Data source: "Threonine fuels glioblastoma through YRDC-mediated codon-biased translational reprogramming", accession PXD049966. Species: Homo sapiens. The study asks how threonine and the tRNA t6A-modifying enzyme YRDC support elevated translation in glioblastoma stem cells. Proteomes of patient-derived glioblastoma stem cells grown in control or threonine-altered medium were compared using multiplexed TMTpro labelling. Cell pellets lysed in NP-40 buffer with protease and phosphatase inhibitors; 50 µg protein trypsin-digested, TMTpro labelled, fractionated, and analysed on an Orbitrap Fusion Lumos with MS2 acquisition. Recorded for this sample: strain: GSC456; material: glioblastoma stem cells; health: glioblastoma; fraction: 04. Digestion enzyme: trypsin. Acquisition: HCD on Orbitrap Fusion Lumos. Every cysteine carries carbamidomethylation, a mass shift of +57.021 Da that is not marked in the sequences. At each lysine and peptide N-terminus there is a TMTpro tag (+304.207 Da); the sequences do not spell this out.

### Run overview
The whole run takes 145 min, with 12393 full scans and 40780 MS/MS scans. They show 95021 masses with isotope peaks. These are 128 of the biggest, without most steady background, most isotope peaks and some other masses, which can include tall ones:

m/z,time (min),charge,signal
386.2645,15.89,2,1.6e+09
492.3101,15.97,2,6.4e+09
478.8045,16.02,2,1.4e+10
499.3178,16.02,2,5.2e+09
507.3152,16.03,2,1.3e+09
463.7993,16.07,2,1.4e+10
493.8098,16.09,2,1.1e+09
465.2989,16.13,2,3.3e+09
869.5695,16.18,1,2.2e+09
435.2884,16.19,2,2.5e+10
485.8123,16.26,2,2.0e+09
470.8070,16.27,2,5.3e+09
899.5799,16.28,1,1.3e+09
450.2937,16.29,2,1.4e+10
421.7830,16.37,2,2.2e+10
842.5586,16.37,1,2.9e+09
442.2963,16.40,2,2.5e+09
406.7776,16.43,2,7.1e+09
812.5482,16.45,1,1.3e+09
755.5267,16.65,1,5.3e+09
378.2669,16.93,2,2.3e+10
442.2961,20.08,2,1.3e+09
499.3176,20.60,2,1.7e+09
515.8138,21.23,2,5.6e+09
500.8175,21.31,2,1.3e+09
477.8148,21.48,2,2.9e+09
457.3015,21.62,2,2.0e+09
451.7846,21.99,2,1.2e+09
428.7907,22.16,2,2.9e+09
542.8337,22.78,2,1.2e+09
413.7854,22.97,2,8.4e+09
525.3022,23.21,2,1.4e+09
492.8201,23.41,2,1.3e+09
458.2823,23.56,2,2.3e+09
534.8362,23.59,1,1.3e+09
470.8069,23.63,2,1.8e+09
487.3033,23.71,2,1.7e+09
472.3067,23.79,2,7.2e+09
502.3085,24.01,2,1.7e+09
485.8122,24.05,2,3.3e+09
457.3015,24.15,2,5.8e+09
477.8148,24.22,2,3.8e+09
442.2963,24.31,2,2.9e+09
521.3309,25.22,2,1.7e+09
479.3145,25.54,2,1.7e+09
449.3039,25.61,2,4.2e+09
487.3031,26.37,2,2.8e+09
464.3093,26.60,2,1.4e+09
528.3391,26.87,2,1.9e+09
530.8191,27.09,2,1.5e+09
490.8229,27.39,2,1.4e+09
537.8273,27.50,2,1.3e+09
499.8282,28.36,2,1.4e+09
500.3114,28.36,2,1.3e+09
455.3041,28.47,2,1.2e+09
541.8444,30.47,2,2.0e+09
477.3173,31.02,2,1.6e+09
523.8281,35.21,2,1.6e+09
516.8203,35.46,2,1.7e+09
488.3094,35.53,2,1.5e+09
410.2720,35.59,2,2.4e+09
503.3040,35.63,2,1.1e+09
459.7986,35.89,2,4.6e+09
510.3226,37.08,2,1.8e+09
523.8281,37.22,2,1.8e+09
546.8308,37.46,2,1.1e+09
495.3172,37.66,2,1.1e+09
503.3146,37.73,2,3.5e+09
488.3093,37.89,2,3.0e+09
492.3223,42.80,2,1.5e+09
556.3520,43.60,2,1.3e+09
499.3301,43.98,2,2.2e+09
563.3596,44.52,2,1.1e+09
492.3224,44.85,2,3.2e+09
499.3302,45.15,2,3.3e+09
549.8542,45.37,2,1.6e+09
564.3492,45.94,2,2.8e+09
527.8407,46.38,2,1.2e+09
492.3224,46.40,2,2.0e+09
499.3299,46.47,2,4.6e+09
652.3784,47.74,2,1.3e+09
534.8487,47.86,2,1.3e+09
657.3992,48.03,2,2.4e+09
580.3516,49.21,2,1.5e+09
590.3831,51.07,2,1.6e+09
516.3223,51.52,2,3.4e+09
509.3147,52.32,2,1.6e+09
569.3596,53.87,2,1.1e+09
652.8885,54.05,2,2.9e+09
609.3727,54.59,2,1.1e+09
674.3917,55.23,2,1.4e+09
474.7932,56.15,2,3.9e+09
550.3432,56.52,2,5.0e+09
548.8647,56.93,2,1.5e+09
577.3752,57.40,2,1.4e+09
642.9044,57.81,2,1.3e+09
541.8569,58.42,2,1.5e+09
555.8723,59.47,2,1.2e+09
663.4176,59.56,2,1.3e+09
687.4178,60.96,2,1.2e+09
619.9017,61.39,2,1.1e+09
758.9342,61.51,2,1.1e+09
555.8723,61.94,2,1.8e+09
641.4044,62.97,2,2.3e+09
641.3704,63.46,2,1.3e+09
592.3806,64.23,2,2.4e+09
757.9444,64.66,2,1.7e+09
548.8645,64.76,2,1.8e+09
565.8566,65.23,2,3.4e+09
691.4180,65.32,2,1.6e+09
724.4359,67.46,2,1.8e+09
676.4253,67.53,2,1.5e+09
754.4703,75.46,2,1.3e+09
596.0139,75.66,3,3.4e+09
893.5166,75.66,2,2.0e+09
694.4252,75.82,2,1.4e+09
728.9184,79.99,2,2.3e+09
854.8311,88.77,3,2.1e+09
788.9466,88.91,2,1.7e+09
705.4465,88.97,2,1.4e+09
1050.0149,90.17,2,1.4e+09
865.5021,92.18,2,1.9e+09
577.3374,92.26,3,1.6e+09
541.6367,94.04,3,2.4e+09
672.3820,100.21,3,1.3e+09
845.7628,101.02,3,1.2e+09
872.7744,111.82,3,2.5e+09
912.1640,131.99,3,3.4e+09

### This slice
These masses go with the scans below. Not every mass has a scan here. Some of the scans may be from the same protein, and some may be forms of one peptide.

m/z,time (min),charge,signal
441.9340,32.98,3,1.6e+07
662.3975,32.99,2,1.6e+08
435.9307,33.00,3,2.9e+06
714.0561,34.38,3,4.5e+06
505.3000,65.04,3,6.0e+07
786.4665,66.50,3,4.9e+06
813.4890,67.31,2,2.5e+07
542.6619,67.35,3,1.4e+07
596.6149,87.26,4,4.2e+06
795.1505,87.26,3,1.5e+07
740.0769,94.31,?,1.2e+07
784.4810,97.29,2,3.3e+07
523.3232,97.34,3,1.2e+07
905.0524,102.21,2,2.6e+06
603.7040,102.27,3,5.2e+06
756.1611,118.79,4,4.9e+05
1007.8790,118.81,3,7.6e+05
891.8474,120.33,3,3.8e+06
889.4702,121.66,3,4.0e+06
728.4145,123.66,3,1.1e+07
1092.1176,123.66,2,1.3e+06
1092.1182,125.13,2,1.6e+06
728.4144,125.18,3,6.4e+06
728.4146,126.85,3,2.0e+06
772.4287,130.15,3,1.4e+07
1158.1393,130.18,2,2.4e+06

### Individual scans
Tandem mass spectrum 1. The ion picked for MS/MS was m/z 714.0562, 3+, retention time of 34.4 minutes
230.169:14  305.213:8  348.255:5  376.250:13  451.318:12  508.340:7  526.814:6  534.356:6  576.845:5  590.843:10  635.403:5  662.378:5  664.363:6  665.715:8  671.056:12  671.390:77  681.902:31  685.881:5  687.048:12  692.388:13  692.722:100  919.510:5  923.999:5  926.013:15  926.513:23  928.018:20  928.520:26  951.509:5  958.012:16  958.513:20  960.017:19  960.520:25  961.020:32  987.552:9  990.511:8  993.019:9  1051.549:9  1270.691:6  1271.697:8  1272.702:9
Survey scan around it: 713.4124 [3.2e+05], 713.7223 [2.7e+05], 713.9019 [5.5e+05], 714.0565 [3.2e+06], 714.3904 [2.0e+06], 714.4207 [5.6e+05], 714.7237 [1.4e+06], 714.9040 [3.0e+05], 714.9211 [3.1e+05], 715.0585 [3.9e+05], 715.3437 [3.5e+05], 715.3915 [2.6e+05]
Best candidate: GKEEQM[+15.9949]NTM[+15.9949]K
Certainty: 90%
Ion assignments: y(1) +K at 451.32; b(4)++ at 526.81; b(5)++ +Q at 590.84; b(6)++ +M[+15.9949] at 664.36; y(2)-CH4SO at 534.36; y(3)-CH4SO at 635.40; parent-CH4SO+++ at 692.72; tag ion at 305.21

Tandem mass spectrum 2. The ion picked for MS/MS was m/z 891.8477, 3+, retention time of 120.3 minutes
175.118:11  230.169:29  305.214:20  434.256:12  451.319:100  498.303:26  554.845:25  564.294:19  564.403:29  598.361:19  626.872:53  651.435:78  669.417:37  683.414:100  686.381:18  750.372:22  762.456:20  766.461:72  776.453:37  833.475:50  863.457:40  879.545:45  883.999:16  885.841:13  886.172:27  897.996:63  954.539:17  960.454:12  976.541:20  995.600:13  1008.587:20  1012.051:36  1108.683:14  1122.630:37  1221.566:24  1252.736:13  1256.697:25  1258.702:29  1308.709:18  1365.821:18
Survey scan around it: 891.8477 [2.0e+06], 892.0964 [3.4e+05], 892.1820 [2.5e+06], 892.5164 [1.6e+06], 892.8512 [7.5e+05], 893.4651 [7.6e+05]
Best candidate: EKEISGLWNELDSLK
Certainty: 99%
Ion assignments: y(1) +K at 451.32; y(2) +L at 564.40; y(3) +S at 651.44; y(4) +D at 766.46; y(5) +L at 879.55; y(6) +E at 1008.59; y(7) +N at 1122.63; y(8) +W at 1308.71; b(1) +E at 434.26; b(3) +KE at 995.60; b(3)++ at 498.30; b(4) +I at 1108.68; b(4)++ at 554.85; b(5)++ +S at 598.36; b(6) +G at 1252.74; b(6)++ at 626.87; b(7) +L at 1365.82; b(7)++ at 683.41; b(8)++ +W at 776.45; b(9)++ +N at 833.48; b(10)++ +E at 898.00; b(11)++ +L at 954.54; b(12)++ +D at 1012.05; parent-H2O+++ at 885.84; parent-NH3+++ at 886.17; tag ion at 305.21

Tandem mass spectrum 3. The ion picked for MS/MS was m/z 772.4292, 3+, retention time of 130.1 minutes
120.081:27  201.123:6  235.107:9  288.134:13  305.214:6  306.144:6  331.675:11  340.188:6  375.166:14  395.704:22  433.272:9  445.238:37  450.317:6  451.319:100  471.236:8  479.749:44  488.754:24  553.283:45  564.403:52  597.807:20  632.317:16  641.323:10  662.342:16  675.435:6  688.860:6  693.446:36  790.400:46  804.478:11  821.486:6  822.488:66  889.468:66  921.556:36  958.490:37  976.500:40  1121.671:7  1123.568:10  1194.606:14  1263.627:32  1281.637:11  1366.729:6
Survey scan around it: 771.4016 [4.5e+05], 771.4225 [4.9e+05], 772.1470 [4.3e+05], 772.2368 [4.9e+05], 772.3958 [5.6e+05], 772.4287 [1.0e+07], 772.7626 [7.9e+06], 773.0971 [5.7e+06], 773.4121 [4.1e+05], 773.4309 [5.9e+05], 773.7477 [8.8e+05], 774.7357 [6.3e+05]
Best candidate: QNDQVSFASLVEELK
Certainty: 99%
Ion assignments: y(1) +K at 451.32; y(2) +L at 564.40; y(3) +E at 693.45; y(4) +E at 822.49; y(5) +V at 921.56; y(7) +SL at 1121.67; b(1) +Q at 433.27; b(3) +ND at 662.34; b(4) +Q at 790.40; b(5) +V at 889.47; b(6) +S at 976.50; b(7) +F at 1123.57; b(8) +A at 1194.61; b(9) +S at 1281.64; y(3)-H2O at 675.44; y(4)-H2O at 804.48; b(6)-H2O at 958.49; b(9)-H2O at 1263.63; internal SL at 201.12; internal SF at 235.11; internal SFA-H2O at 288.13; internal SFA at 306.14; Imm-F at 120.08; tag ion at 305.21

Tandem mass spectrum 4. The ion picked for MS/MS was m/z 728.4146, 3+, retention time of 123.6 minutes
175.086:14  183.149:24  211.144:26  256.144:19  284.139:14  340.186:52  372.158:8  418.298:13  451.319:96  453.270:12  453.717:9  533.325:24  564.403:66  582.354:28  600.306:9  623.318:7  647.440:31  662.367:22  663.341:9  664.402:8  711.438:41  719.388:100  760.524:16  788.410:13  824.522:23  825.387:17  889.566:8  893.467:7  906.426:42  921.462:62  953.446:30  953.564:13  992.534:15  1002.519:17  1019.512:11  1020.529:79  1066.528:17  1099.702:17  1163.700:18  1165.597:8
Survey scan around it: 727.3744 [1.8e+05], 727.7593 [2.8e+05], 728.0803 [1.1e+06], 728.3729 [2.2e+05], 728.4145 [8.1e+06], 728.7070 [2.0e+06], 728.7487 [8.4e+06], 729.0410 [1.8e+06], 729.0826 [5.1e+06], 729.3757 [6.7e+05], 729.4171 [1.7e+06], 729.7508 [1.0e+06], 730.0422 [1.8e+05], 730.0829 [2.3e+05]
Best candidate: LDEGW[+15.9949]VPLEIM[+15.9949]IK
Certainty: 90%
Ion assignments: y(1) +K at 451.32; y(2) +I at 564.40; y(3) +M[+15.9949] at 711.44; y(4) +I at 824.52; y(5) +E at 953.56; y(7) +PL at 1163.70; y(7)++ at 582.35; b(1) +L at 418.30; b(2) +D at 533.33; b(3) +E at 662.37; b(4) +G at 719.39; b(5) +W[+15.9949] at 921.46; b(6) +V at 1020.53; y(3)-CH4SO at 647.44; y(4)-CH4SO at 760.52; y(5)-CH4SO at 889.57; y(7)-CH4SO at 1099.70; b(6)-H2O at 1002.52; a(5) at 893.47; a(6) at 992.53; internal PL-CO at 183.15; internal PL at 211.14; internal PLE at 340.19; internal PLEI at 453.27; internal PLEIM[+15.9949] at 600.31

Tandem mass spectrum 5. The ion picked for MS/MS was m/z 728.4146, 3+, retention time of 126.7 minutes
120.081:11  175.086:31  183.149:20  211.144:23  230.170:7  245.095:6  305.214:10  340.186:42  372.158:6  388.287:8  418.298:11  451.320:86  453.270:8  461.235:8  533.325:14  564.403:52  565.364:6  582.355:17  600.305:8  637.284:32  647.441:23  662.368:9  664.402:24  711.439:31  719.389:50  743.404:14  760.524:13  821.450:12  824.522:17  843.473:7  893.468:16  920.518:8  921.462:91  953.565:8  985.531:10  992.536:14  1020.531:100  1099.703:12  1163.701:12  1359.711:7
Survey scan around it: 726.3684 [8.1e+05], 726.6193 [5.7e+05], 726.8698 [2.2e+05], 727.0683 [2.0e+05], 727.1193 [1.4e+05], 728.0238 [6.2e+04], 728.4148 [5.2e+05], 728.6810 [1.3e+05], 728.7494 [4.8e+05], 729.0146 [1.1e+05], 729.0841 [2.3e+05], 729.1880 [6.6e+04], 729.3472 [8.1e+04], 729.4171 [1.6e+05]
The same precursor as scan 4, but 3 min later. Shared peaks include scan 4's b(6), y(1), y(2), y(3), y(4), y(5), y(7) and y(7)++.
Best candidate: LDEGW[+15.9949]VPLEIM[+15.9949]IK
Certainty: 90%
Ion assignments: y(1) +K at 451.32; y(2) +I at 564.40; y(3) +M[+15.9949] at 711.44; y(4) +I at 824.52; y(5) +E at 953.57; y(7) +PL at 1163.70; y(7)++ at 582.36; b(1) +L at 418.30; b(2) +D at 533.33; b(3) +E at 662.37; b(4) +G at 719.39; b(5) +W[+15.9949] at 921.46; b(6) +V at 1020.53; b(9) +PLE at 1359.71; y(3)-CH4SO at 647.44; y(4)-CH4SO at 760.52; y(7)-CH4SO at 1099.70; a(5) at 893.47; a(6) at 992.54; internal PL-CO at 183.15; internal PL at 211.14; internal PLE at 340.19; internal PLEI at 453.27; internal PLEIM[+15.9949] at 600.31; tag ion at 305.21

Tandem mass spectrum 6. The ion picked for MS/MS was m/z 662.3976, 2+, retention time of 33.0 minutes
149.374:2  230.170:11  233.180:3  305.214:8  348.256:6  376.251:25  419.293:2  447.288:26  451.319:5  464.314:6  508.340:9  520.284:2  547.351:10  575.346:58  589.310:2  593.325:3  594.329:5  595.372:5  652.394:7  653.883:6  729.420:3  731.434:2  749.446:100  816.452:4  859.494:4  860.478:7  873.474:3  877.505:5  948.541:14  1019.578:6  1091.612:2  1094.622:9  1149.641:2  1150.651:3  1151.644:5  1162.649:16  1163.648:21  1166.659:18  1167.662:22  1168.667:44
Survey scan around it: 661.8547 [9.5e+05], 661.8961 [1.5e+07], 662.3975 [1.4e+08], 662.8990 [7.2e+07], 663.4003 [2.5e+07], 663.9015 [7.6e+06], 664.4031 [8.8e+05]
Best candidate: AAQPGSGK
Certainty: 99%
Ion assignments: y(1) +K at 451.32; y(2) +G at 508.34; y(3) +S at 595.37; y(4) +G at 652.39; y(5) +P at 749.45; y(6) +Q at 877.51; y(7) +A at 948.54; b(1) +A at 376.25; b(2) +A at 447.29; b(3) +Q at 575.35; b(5) +PG at 729.42; b(6) +S at 816.45; b(7) +G at 873.47; y(5)-H2O at 731.43; y(6)-H2O at 859.49; y(6)-NH3 at 860.48; a(1) at 348.26; a(2) at 419.29; a(3) at 547.35; parent-NH3++ at 653.88; tag ion at 305.21

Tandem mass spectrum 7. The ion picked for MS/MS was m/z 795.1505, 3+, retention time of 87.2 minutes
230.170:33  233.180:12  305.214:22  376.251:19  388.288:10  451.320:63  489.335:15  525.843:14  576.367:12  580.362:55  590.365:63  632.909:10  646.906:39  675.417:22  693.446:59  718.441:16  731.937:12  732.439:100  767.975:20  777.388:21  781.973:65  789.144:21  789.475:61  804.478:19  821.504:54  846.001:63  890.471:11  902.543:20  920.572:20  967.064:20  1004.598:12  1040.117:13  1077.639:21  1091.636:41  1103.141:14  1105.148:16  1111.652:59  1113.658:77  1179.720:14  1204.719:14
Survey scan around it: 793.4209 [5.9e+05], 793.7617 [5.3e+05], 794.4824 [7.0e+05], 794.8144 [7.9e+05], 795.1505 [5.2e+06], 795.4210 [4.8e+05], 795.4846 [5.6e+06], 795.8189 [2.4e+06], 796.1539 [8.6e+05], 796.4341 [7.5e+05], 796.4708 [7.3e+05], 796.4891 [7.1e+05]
Best candidate: ALKEEIGNVQLEK
Certainty: 99%
Ion assignments: y(1) +K at 451.32; y(2) +E at 580.36; y(3) +L at 693.45; y(4) +Q at 821.50; y(5) +V at 920.57; y(7) +GN at 1091.64; y(8) +I at 1204.72; y(12)++ at 1004.60; b(1) +A at 376.25; b(2) +L at 489.34; b(4)++ +KE at 525.84; b(5) +E at 1179.72; b(5)++ at 590.37; b(6)++ +I at 646.91; b(7)++ +G at 675.42; b(8)++ +N at 732.44; b(9)++ +V at 781.97; b(10)++ +Q at 846.00; b(11)++ +L at 902.54; b(12)++ +E at 967.06; y(4)-NH3 at 804.48; parent-H2O+++ at 789.14; parent-NH3+++ at 789.48; tag ion at 305.21

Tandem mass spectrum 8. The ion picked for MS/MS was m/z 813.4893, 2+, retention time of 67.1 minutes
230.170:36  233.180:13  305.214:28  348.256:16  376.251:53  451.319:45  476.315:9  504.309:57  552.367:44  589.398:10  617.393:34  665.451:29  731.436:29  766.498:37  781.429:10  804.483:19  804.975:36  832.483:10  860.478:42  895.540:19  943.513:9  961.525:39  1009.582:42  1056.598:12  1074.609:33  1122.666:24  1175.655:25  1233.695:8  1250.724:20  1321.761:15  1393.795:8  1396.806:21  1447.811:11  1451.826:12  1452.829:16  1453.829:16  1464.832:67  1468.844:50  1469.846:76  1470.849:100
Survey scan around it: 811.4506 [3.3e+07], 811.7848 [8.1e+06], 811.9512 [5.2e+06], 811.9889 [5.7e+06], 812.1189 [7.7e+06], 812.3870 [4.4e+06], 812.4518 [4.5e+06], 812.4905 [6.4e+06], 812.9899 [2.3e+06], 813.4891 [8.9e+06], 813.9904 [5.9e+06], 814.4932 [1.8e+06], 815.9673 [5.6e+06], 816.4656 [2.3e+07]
Best candidate: AQLNETLTK
Certainty: 99%
Ion assignments: y(1) +K at 451.32; y(2) +T at 552.37; y(3) +L at 665.45; y(4) +T at 766.50; y(5) +E at 895.54; y(6) +N at 1009.58; y(7) +L at 1122.67; y(8) +Q at 1250.72; b(1) +A at 376.25; b(2) +Q at 504.31; b(3) +L at 617.39; b(4) +N at 731.44; b(5) +E at 860.48; b(6) +T at 961.53; b(7) +L at 1074.61; b(8) +T at 1175.66; y(8)-NH3 at 1233.70; b(6)-H2O at 943.51; b(7)-H2O at 1056.60; a(1) at 348.26; a(2) at 476.32; a(3) at 589.40; a(5) at 832.48; parent-H2O++ at 804.48; parent-NH3++ at 804.98; tag ion at 305.21

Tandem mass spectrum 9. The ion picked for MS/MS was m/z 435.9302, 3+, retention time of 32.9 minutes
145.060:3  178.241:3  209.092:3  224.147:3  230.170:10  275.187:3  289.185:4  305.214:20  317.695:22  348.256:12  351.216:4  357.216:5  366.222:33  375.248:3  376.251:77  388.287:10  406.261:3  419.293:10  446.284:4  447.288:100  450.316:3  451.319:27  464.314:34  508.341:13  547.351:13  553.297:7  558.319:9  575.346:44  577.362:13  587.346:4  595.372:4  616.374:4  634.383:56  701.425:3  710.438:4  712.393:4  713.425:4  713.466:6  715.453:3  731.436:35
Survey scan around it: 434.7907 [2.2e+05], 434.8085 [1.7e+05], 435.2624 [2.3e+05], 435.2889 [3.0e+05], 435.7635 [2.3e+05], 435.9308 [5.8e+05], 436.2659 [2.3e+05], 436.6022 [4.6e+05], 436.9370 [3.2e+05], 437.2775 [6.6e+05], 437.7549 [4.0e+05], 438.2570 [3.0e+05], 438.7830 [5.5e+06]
Against scan 6, the neutral mass is about 18.01 Da lighter. The peaks in common include scan 6's b(1), b(2), b(3), y(1) and y(2). Shifted by that mass: scan 6's y(3) to 577.36, y(4) to 634.38, y(5) to 731.44.
Best candidate: AAQPGS[-18.0106]GK
Certainty: 90%
Ion assignments: y(1) +K at 451.32; y(2) +G at 508.34; y(3) +S[-18.0106] at 577.36; y(3)++ at 289.19; y(4) +G at 634.38; y(4)++ at 317.70; y(5) +P at 731.44; y(5)++ at 366.22; b(1) +A at 376.25; b(2) +A at 447.29; b(3) +Q at 575.35; y(4)-H2O at 616.37; y(5)-H2O at 713.43; y(5)-H2O++ at 357.22; b(3)-NH3 at 558.32; b(5)-NH3 at 712.39; a(1) at 348.26; a(2) at 419.29; a(3) at 547.35; tag ion at 305.21

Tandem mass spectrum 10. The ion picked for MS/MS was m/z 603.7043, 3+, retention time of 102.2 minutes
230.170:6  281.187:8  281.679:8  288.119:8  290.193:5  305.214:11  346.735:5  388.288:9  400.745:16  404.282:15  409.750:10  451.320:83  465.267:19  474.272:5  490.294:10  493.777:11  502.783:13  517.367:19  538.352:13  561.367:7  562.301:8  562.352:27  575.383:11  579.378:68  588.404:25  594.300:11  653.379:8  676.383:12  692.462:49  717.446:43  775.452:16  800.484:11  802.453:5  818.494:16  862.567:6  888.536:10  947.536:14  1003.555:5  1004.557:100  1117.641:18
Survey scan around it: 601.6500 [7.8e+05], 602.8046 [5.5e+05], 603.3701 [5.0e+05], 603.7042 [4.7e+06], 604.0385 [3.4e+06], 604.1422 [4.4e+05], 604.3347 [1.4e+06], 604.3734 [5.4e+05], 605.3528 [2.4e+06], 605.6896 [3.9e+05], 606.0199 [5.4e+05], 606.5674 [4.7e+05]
Best candidate: VLAETEGILQK
Certainty: 99%
Ion assignments: y(1) +K at 451.32; y(2) +Q at 579.38; y(2)++ at 290.19; y(3) +L at 692.46; y(3)++ at 346.74; y(5) +GI at 862.57; b(1) +V at 404.28; b(2) +L at 517.37; b(3) +A at 588.40; b(4) +E at 717.45; b(5) +T at 818.49; b(6) +E at 947.54; b(7) +G at 1004.56; b(8) +I at 1117.64; y(2)-H2O at 561.37; y(2)-NH3 at 562.35; y(2)-NH3++ at 281.68; b(5)-H2O at 800.48; internal TEG at 288.12; tag ion at 305.21

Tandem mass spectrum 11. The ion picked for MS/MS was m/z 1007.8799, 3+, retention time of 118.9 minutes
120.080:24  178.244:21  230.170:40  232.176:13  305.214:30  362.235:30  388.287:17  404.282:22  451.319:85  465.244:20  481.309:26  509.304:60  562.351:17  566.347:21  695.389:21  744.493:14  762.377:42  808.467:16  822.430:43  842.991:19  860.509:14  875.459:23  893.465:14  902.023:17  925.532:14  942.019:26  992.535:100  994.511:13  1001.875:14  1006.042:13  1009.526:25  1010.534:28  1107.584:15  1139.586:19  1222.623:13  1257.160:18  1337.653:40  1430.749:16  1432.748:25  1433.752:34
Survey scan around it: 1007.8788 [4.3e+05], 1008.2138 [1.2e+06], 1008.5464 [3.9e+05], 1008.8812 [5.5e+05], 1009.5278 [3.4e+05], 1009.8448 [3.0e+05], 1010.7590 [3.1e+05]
Best candidate: GFPTDATLDDIKEW[+15.9949]LEDK
Certainty: 90%
Ion assignments: y(1) +K at 451.32; y(2) +D at 566.35; y(3) +E at 695.39; y(4) +L at 808.47; y(5) +W[+15.9949] at 1010.53; y(6) +E at 1139.59; y(8)++ +IK at 842.99; y(16)++ at 1257.16; b(1) +G at 362.24; b(2) +F at 509.30; b(5) +PTD at 822.43; b(6) +A at 893.47; b(7) +T at 994.51; b(8) +L at 1107.58; b(9) +D at 1222.62; b(10) +D at 1337.65; b(12)++ +IK at 942.02; y(5)-H2O at 992.54; y(11)-NH3++ at 1006.04; b(6)-H2O at 875.46; a(2) at 481.31; parent-H2O+++ at 1001.88; internal KE at 562.35; Imm-F at 120.08; tag ion at 305.21

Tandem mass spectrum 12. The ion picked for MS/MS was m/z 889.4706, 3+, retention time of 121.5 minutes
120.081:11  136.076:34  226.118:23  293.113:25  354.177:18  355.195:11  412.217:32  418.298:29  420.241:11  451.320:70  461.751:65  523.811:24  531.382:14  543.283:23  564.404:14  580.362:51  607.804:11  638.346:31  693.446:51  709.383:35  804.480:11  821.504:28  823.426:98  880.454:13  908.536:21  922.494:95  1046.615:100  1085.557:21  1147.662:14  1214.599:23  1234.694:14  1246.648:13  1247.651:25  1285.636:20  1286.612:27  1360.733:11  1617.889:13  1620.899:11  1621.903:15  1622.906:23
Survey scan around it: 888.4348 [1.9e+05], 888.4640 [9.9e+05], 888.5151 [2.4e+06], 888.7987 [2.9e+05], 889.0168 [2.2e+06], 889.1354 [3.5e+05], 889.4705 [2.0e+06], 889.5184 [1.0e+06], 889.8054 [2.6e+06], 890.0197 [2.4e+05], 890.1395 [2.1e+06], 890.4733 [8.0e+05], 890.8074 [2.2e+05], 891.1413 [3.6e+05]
Best candidate: DFAANVYEAFSTPQQLEK
Certainty: 99%
Ion assignments: y(1) +K at 451.32; y(2) +E at 580.36; y(3) +L at 693.45; y(4) +Q at 821.50; y(6) +PQ at 1046.62; y(6)++ at 523.81; y(7) +T at 1147.66; y(8) +S at 1234.69; b(1) +D at 420.24; b(3) +FA at 638.35; b(4) +A at 709.38; b(5) +N at 823.43; b(6) +V at 922.49; b(7) +Y at 1085.56; b(8) +E at 1214.60; b(9) +A at 1285.64; y(4)-NH3 at 804.48; internal PQ at 226.12; internal YE at 293.11; internal PQQ at 354.18; Imm-F at 120.08; Imm-Y at 136.08

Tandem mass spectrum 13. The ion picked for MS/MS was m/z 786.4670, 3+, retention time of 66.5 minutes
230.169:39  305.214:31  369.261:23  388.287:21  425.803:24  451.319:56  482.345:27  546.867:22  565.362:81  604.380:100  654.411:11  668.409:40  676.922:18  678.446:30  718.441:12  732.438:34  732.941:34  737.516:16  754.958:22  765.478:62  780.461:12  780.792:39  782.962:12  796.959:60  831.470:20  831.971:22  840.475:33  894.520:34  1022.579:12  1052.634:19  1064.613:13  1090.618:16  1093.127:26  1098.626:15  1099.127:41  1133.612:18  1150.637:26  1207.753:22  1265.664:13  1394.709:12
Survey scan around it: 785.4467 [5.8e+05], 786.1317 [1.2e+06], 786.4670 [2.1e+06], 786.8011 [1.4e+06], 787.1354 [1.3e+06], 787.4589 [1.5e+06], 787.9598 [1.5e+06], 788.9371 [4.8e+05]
Best candidate: KIIEDQQESLNK
Certainty: 99%
Ion assignments: y(1) +K at 451.32; y(2) +N at 565.36; y(3) +L at 678.45; y(4) +S at 765.48; y(5) +E at 894.52; y(6) +Q at 1022.58; y(7) +Q at 1150.64; y(8) +D at 1265.66; y(9) +E at 1394.71; b(1) +K at 737.52; b(1)++ at 369.26; b(2)++ +I at 425.80; b(3)++ +I at 482.35; b(4)++ +E at 546.87; b(5) +D at 1207.75; b(5)++ at 604.38; b(6)++ +Q at 668.41; b(7)++ +Q at 732.44; b(8)++ +E at 796.96; b(9)++ +S at 840.48; y(7)-NH3 at 1133.61; b(9)-H2O++ at 831.47; parent-H2O+++ at 780.46; parent-NH3+++ at 780.79; tag ion at 305.21; b(7)++ iso1 at 732.94; b(9)-H2O++ iso1 at 831.97

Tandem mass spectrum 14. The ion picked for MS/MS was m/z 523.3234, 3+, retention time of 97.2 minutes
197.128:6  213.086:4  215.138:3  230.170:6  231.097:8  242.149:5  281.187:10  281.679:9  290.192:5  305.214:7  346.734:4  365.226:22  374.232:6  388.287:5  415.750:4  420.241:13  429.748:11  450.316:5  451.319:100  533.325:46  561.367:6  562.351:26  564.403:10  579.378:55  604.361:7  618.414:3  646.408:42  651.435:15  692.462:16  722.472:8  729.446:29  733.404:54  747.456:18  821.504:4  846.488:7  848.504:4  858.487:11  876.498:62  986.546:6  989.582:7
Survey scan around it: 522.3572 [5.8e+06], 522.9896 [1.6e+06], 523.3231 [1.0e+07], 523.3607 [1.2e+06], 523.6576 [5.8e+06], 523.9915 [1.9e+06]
Best candidate: DLLTELQK
Certainty: 99%
Ion assignments: y(1) +K at 451.32; y(2) +Q at 579.38; y(2)++ at 290.19; y(3) +L at 692.46; y(3)++ at 346.73; y(4) +E at 821.50; b(1) +D at 420.24; b(2) +L at 533.33; b(3) +L at 646.41; b(4) +T at 747.46; b(5) +E at 876.50; b(6) +L at 989.58; y(2)-H2O at 561.37; y(2)-NH3 at 562.35; y(2)-NH3++ at 281.68; b(4)-H2O at 729.45; b(5)-H2O at 858.49; a(3) at 618.41; a(5) at 848.50; internal LT-H2O at 197.13; internal TE-H2O at 213.09; internal LT at 215.14; internal TE at 231.10; internal LQ at 242.15; tag ion at 305.21

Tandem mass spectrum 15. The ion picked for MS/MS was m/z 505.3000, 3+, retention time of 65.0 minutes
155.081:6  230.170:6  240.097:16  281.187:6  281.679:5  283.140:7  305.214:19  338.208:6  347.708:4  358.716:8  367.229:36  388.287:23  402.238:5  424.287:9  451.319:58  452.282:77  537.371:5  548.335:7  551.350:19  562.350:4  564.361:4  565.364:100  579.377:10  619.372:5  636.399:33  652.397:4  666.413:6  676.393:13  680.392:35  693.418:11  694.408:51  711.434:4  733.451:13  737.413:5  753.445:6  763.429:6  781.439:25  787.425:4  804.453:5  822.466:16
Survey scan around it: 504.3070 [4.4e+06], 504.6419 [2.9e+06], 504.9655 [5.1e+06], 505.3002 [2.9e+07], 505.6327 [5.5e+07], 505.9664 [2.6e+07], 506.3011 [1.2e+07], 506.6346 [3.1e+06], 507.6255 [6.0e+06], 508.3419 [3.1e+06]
Best candidate: FVETPGQK
Certainty: 99%
Ion assignments: y(1) +K at 451.32; y(2) +Q at 579.38; y(3) +G at 636.40; y(4) +P at 733.45; y(4)++ at 367.23; b(1) +F at 452.28; b(2) +V at 551.35; b(3) +E at 680.39; b(4) +T at 781.44; y(2)-NH3 at 562.35; y(2)-NH3++ at 281.68; y(3)-NH3 at 619.37; y(4)-NH3++ at 358.72; b(4)-H2O at 763.43; a(1) at 424.29; a(3) at 652.40; a(4) at 753.45; internal PG at 155.08; internal PGQ at 283.14; tag ion at 305.21

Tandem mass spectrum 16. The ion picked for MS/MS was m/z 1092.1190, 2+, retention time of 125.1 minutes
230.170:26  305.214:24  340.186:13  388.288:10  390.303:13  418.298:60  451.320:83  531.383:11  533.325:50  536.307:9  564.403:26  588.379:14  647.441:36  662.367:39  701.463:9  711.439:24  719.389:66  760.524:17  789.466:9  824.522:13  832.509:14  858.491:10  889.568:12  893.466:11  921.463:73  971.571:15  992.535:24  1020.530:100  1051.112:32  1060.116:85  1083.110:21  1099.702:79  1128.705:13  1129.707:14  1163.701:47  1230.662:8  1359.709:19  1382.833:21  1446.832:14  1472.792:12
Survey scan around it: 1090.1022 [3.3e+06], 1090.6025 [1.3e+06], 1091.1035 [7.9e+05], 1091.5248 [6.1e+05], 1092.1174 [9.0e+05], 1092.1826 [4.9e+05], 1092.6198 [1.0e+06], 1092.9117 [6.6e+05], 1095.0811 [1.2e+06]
The same neutral mass as scan 4, in a different charge state. Shared peaks include that scan's b(4), b(5), b(6), y(1), y(2), y(3), y(4) and y(7).
Best candidate: LDEGW[+15.9949]VPLEIM[+15.9949]IK
Certainty: 90%
Ion assignments: y(1) +K at 451.32; y(2) +I at 564.40; y(3) +M[+15.9949] at 711.44; y(4) +I at 824.52; y(7) +PLE at 1163.70; b(1) +L at 418.30; b(2) +D at 533.33; b(3) +E at 662.37; b(4) +G at 719.39; b(5) +W[+15.9949] at 921.46; b(6) +V at 1020.53; b(8) +PL at 1230.66; b(9) +E at 1359.71; b(10) +I at 1472.79; y(3)-CH4SO at 647.44; y(4)-CH4SO at 760.52; y(5)-CH4SO at 889.57; y(7)-CH4SO at 1099.70; y(9)-H2O at 1446.83; a(1) at 390.30; a(5) at 893.47; a(6) at 992.54; parent-CH4SO++ at 1060.12; parent-H2O++ at 1083.11; internal PLE at 340.19; tag ion at 305.21

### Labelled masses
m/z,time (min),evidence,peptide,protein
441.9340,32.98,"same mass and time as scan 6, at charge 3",AAQPGSGK,SSB
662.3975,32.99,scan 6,AAQPGSGK,SSB
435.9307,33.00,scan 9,AAQPGS[-18.0106]GK,SSB
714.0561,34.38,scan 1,GKEEQM[+15.9949]NTM[+15.9949]K,KTN1
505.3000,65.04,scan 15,FVETPGQK,SSB
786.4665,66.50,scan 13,KIIEDQQESLNK,SSB
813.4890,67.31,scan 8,AQLNETLTK,KTN1
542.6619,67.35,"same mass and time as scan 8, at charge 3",AQLNETLTK,KTN1
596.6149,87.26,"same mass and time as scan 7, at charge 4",ALKEEIGNVQLEK,KTN1
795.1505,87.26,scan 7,ALKEEIGNVQLEK,KTN1
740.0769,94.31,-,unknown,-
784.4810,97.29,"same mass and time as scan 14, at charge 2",DLLTELQK,KTN1
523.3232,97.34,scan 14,DLLTELQK,KTN1
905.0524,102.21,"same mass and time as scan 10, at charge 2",VLAETEGILQK,KTN1
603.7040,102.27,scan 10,VLAETEGILQK,KTN1
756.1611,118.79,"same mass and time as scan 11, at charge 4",GFPTDATLDDIKEW[+15.9949]LEDK,SSB
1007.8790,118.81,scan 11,GFPTDATLDDIKEW[+15.9949]LEDK,SSB
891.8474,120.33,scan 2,EKEISGLWNELDSLK,KTN1
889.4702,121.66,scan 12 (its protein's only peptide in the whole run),DFAANVYEAFSTPQQLEK,PEX3 (rests on one peptide)
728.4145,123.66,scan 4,LDEGW[+15.9949]VPLEIM[+15.9949]IK,SSB
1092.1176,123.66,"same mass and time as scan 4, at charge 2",LDEGW[+15.9949]VPLEIM[+15.9949]IK,SSB
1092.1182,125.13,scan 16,LDEGW[+15.9949]VPLEIM[+15.9949]IK,SSB
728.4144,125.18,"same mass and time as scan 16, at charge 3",LDEGW[+15.9949]VPLEIM[+15.9949]IK,SSB
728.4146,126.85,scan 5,LDEGW[+15.9949]VPLEIM[+15.9949]IK,SSB
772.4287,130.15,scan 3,QNDQVSFASLVEELK,KTN1
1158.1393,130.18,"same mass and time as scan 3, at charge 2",QNDQVSFASLVEELK,KTN1

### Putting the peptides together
- Scans 1, 2, 3, 7, 8, 10 and 14: 7 peptides of Kinectin (KTN1, Q86UP2). These scans cover residues 786-800, 840-852, 871-880, 1005-1019, 1142-1152, 1232-1239 and 1260-1268 of its 1357 residues.
- Scans 4, 5, 6, 9, 11, 13, 15 and 16: 5 peptides of Lupus La protein (SSB, P05455). These scans cover residues 42-54, 117-134, 167-174, 317-328 and 345-352 of its 408 residues.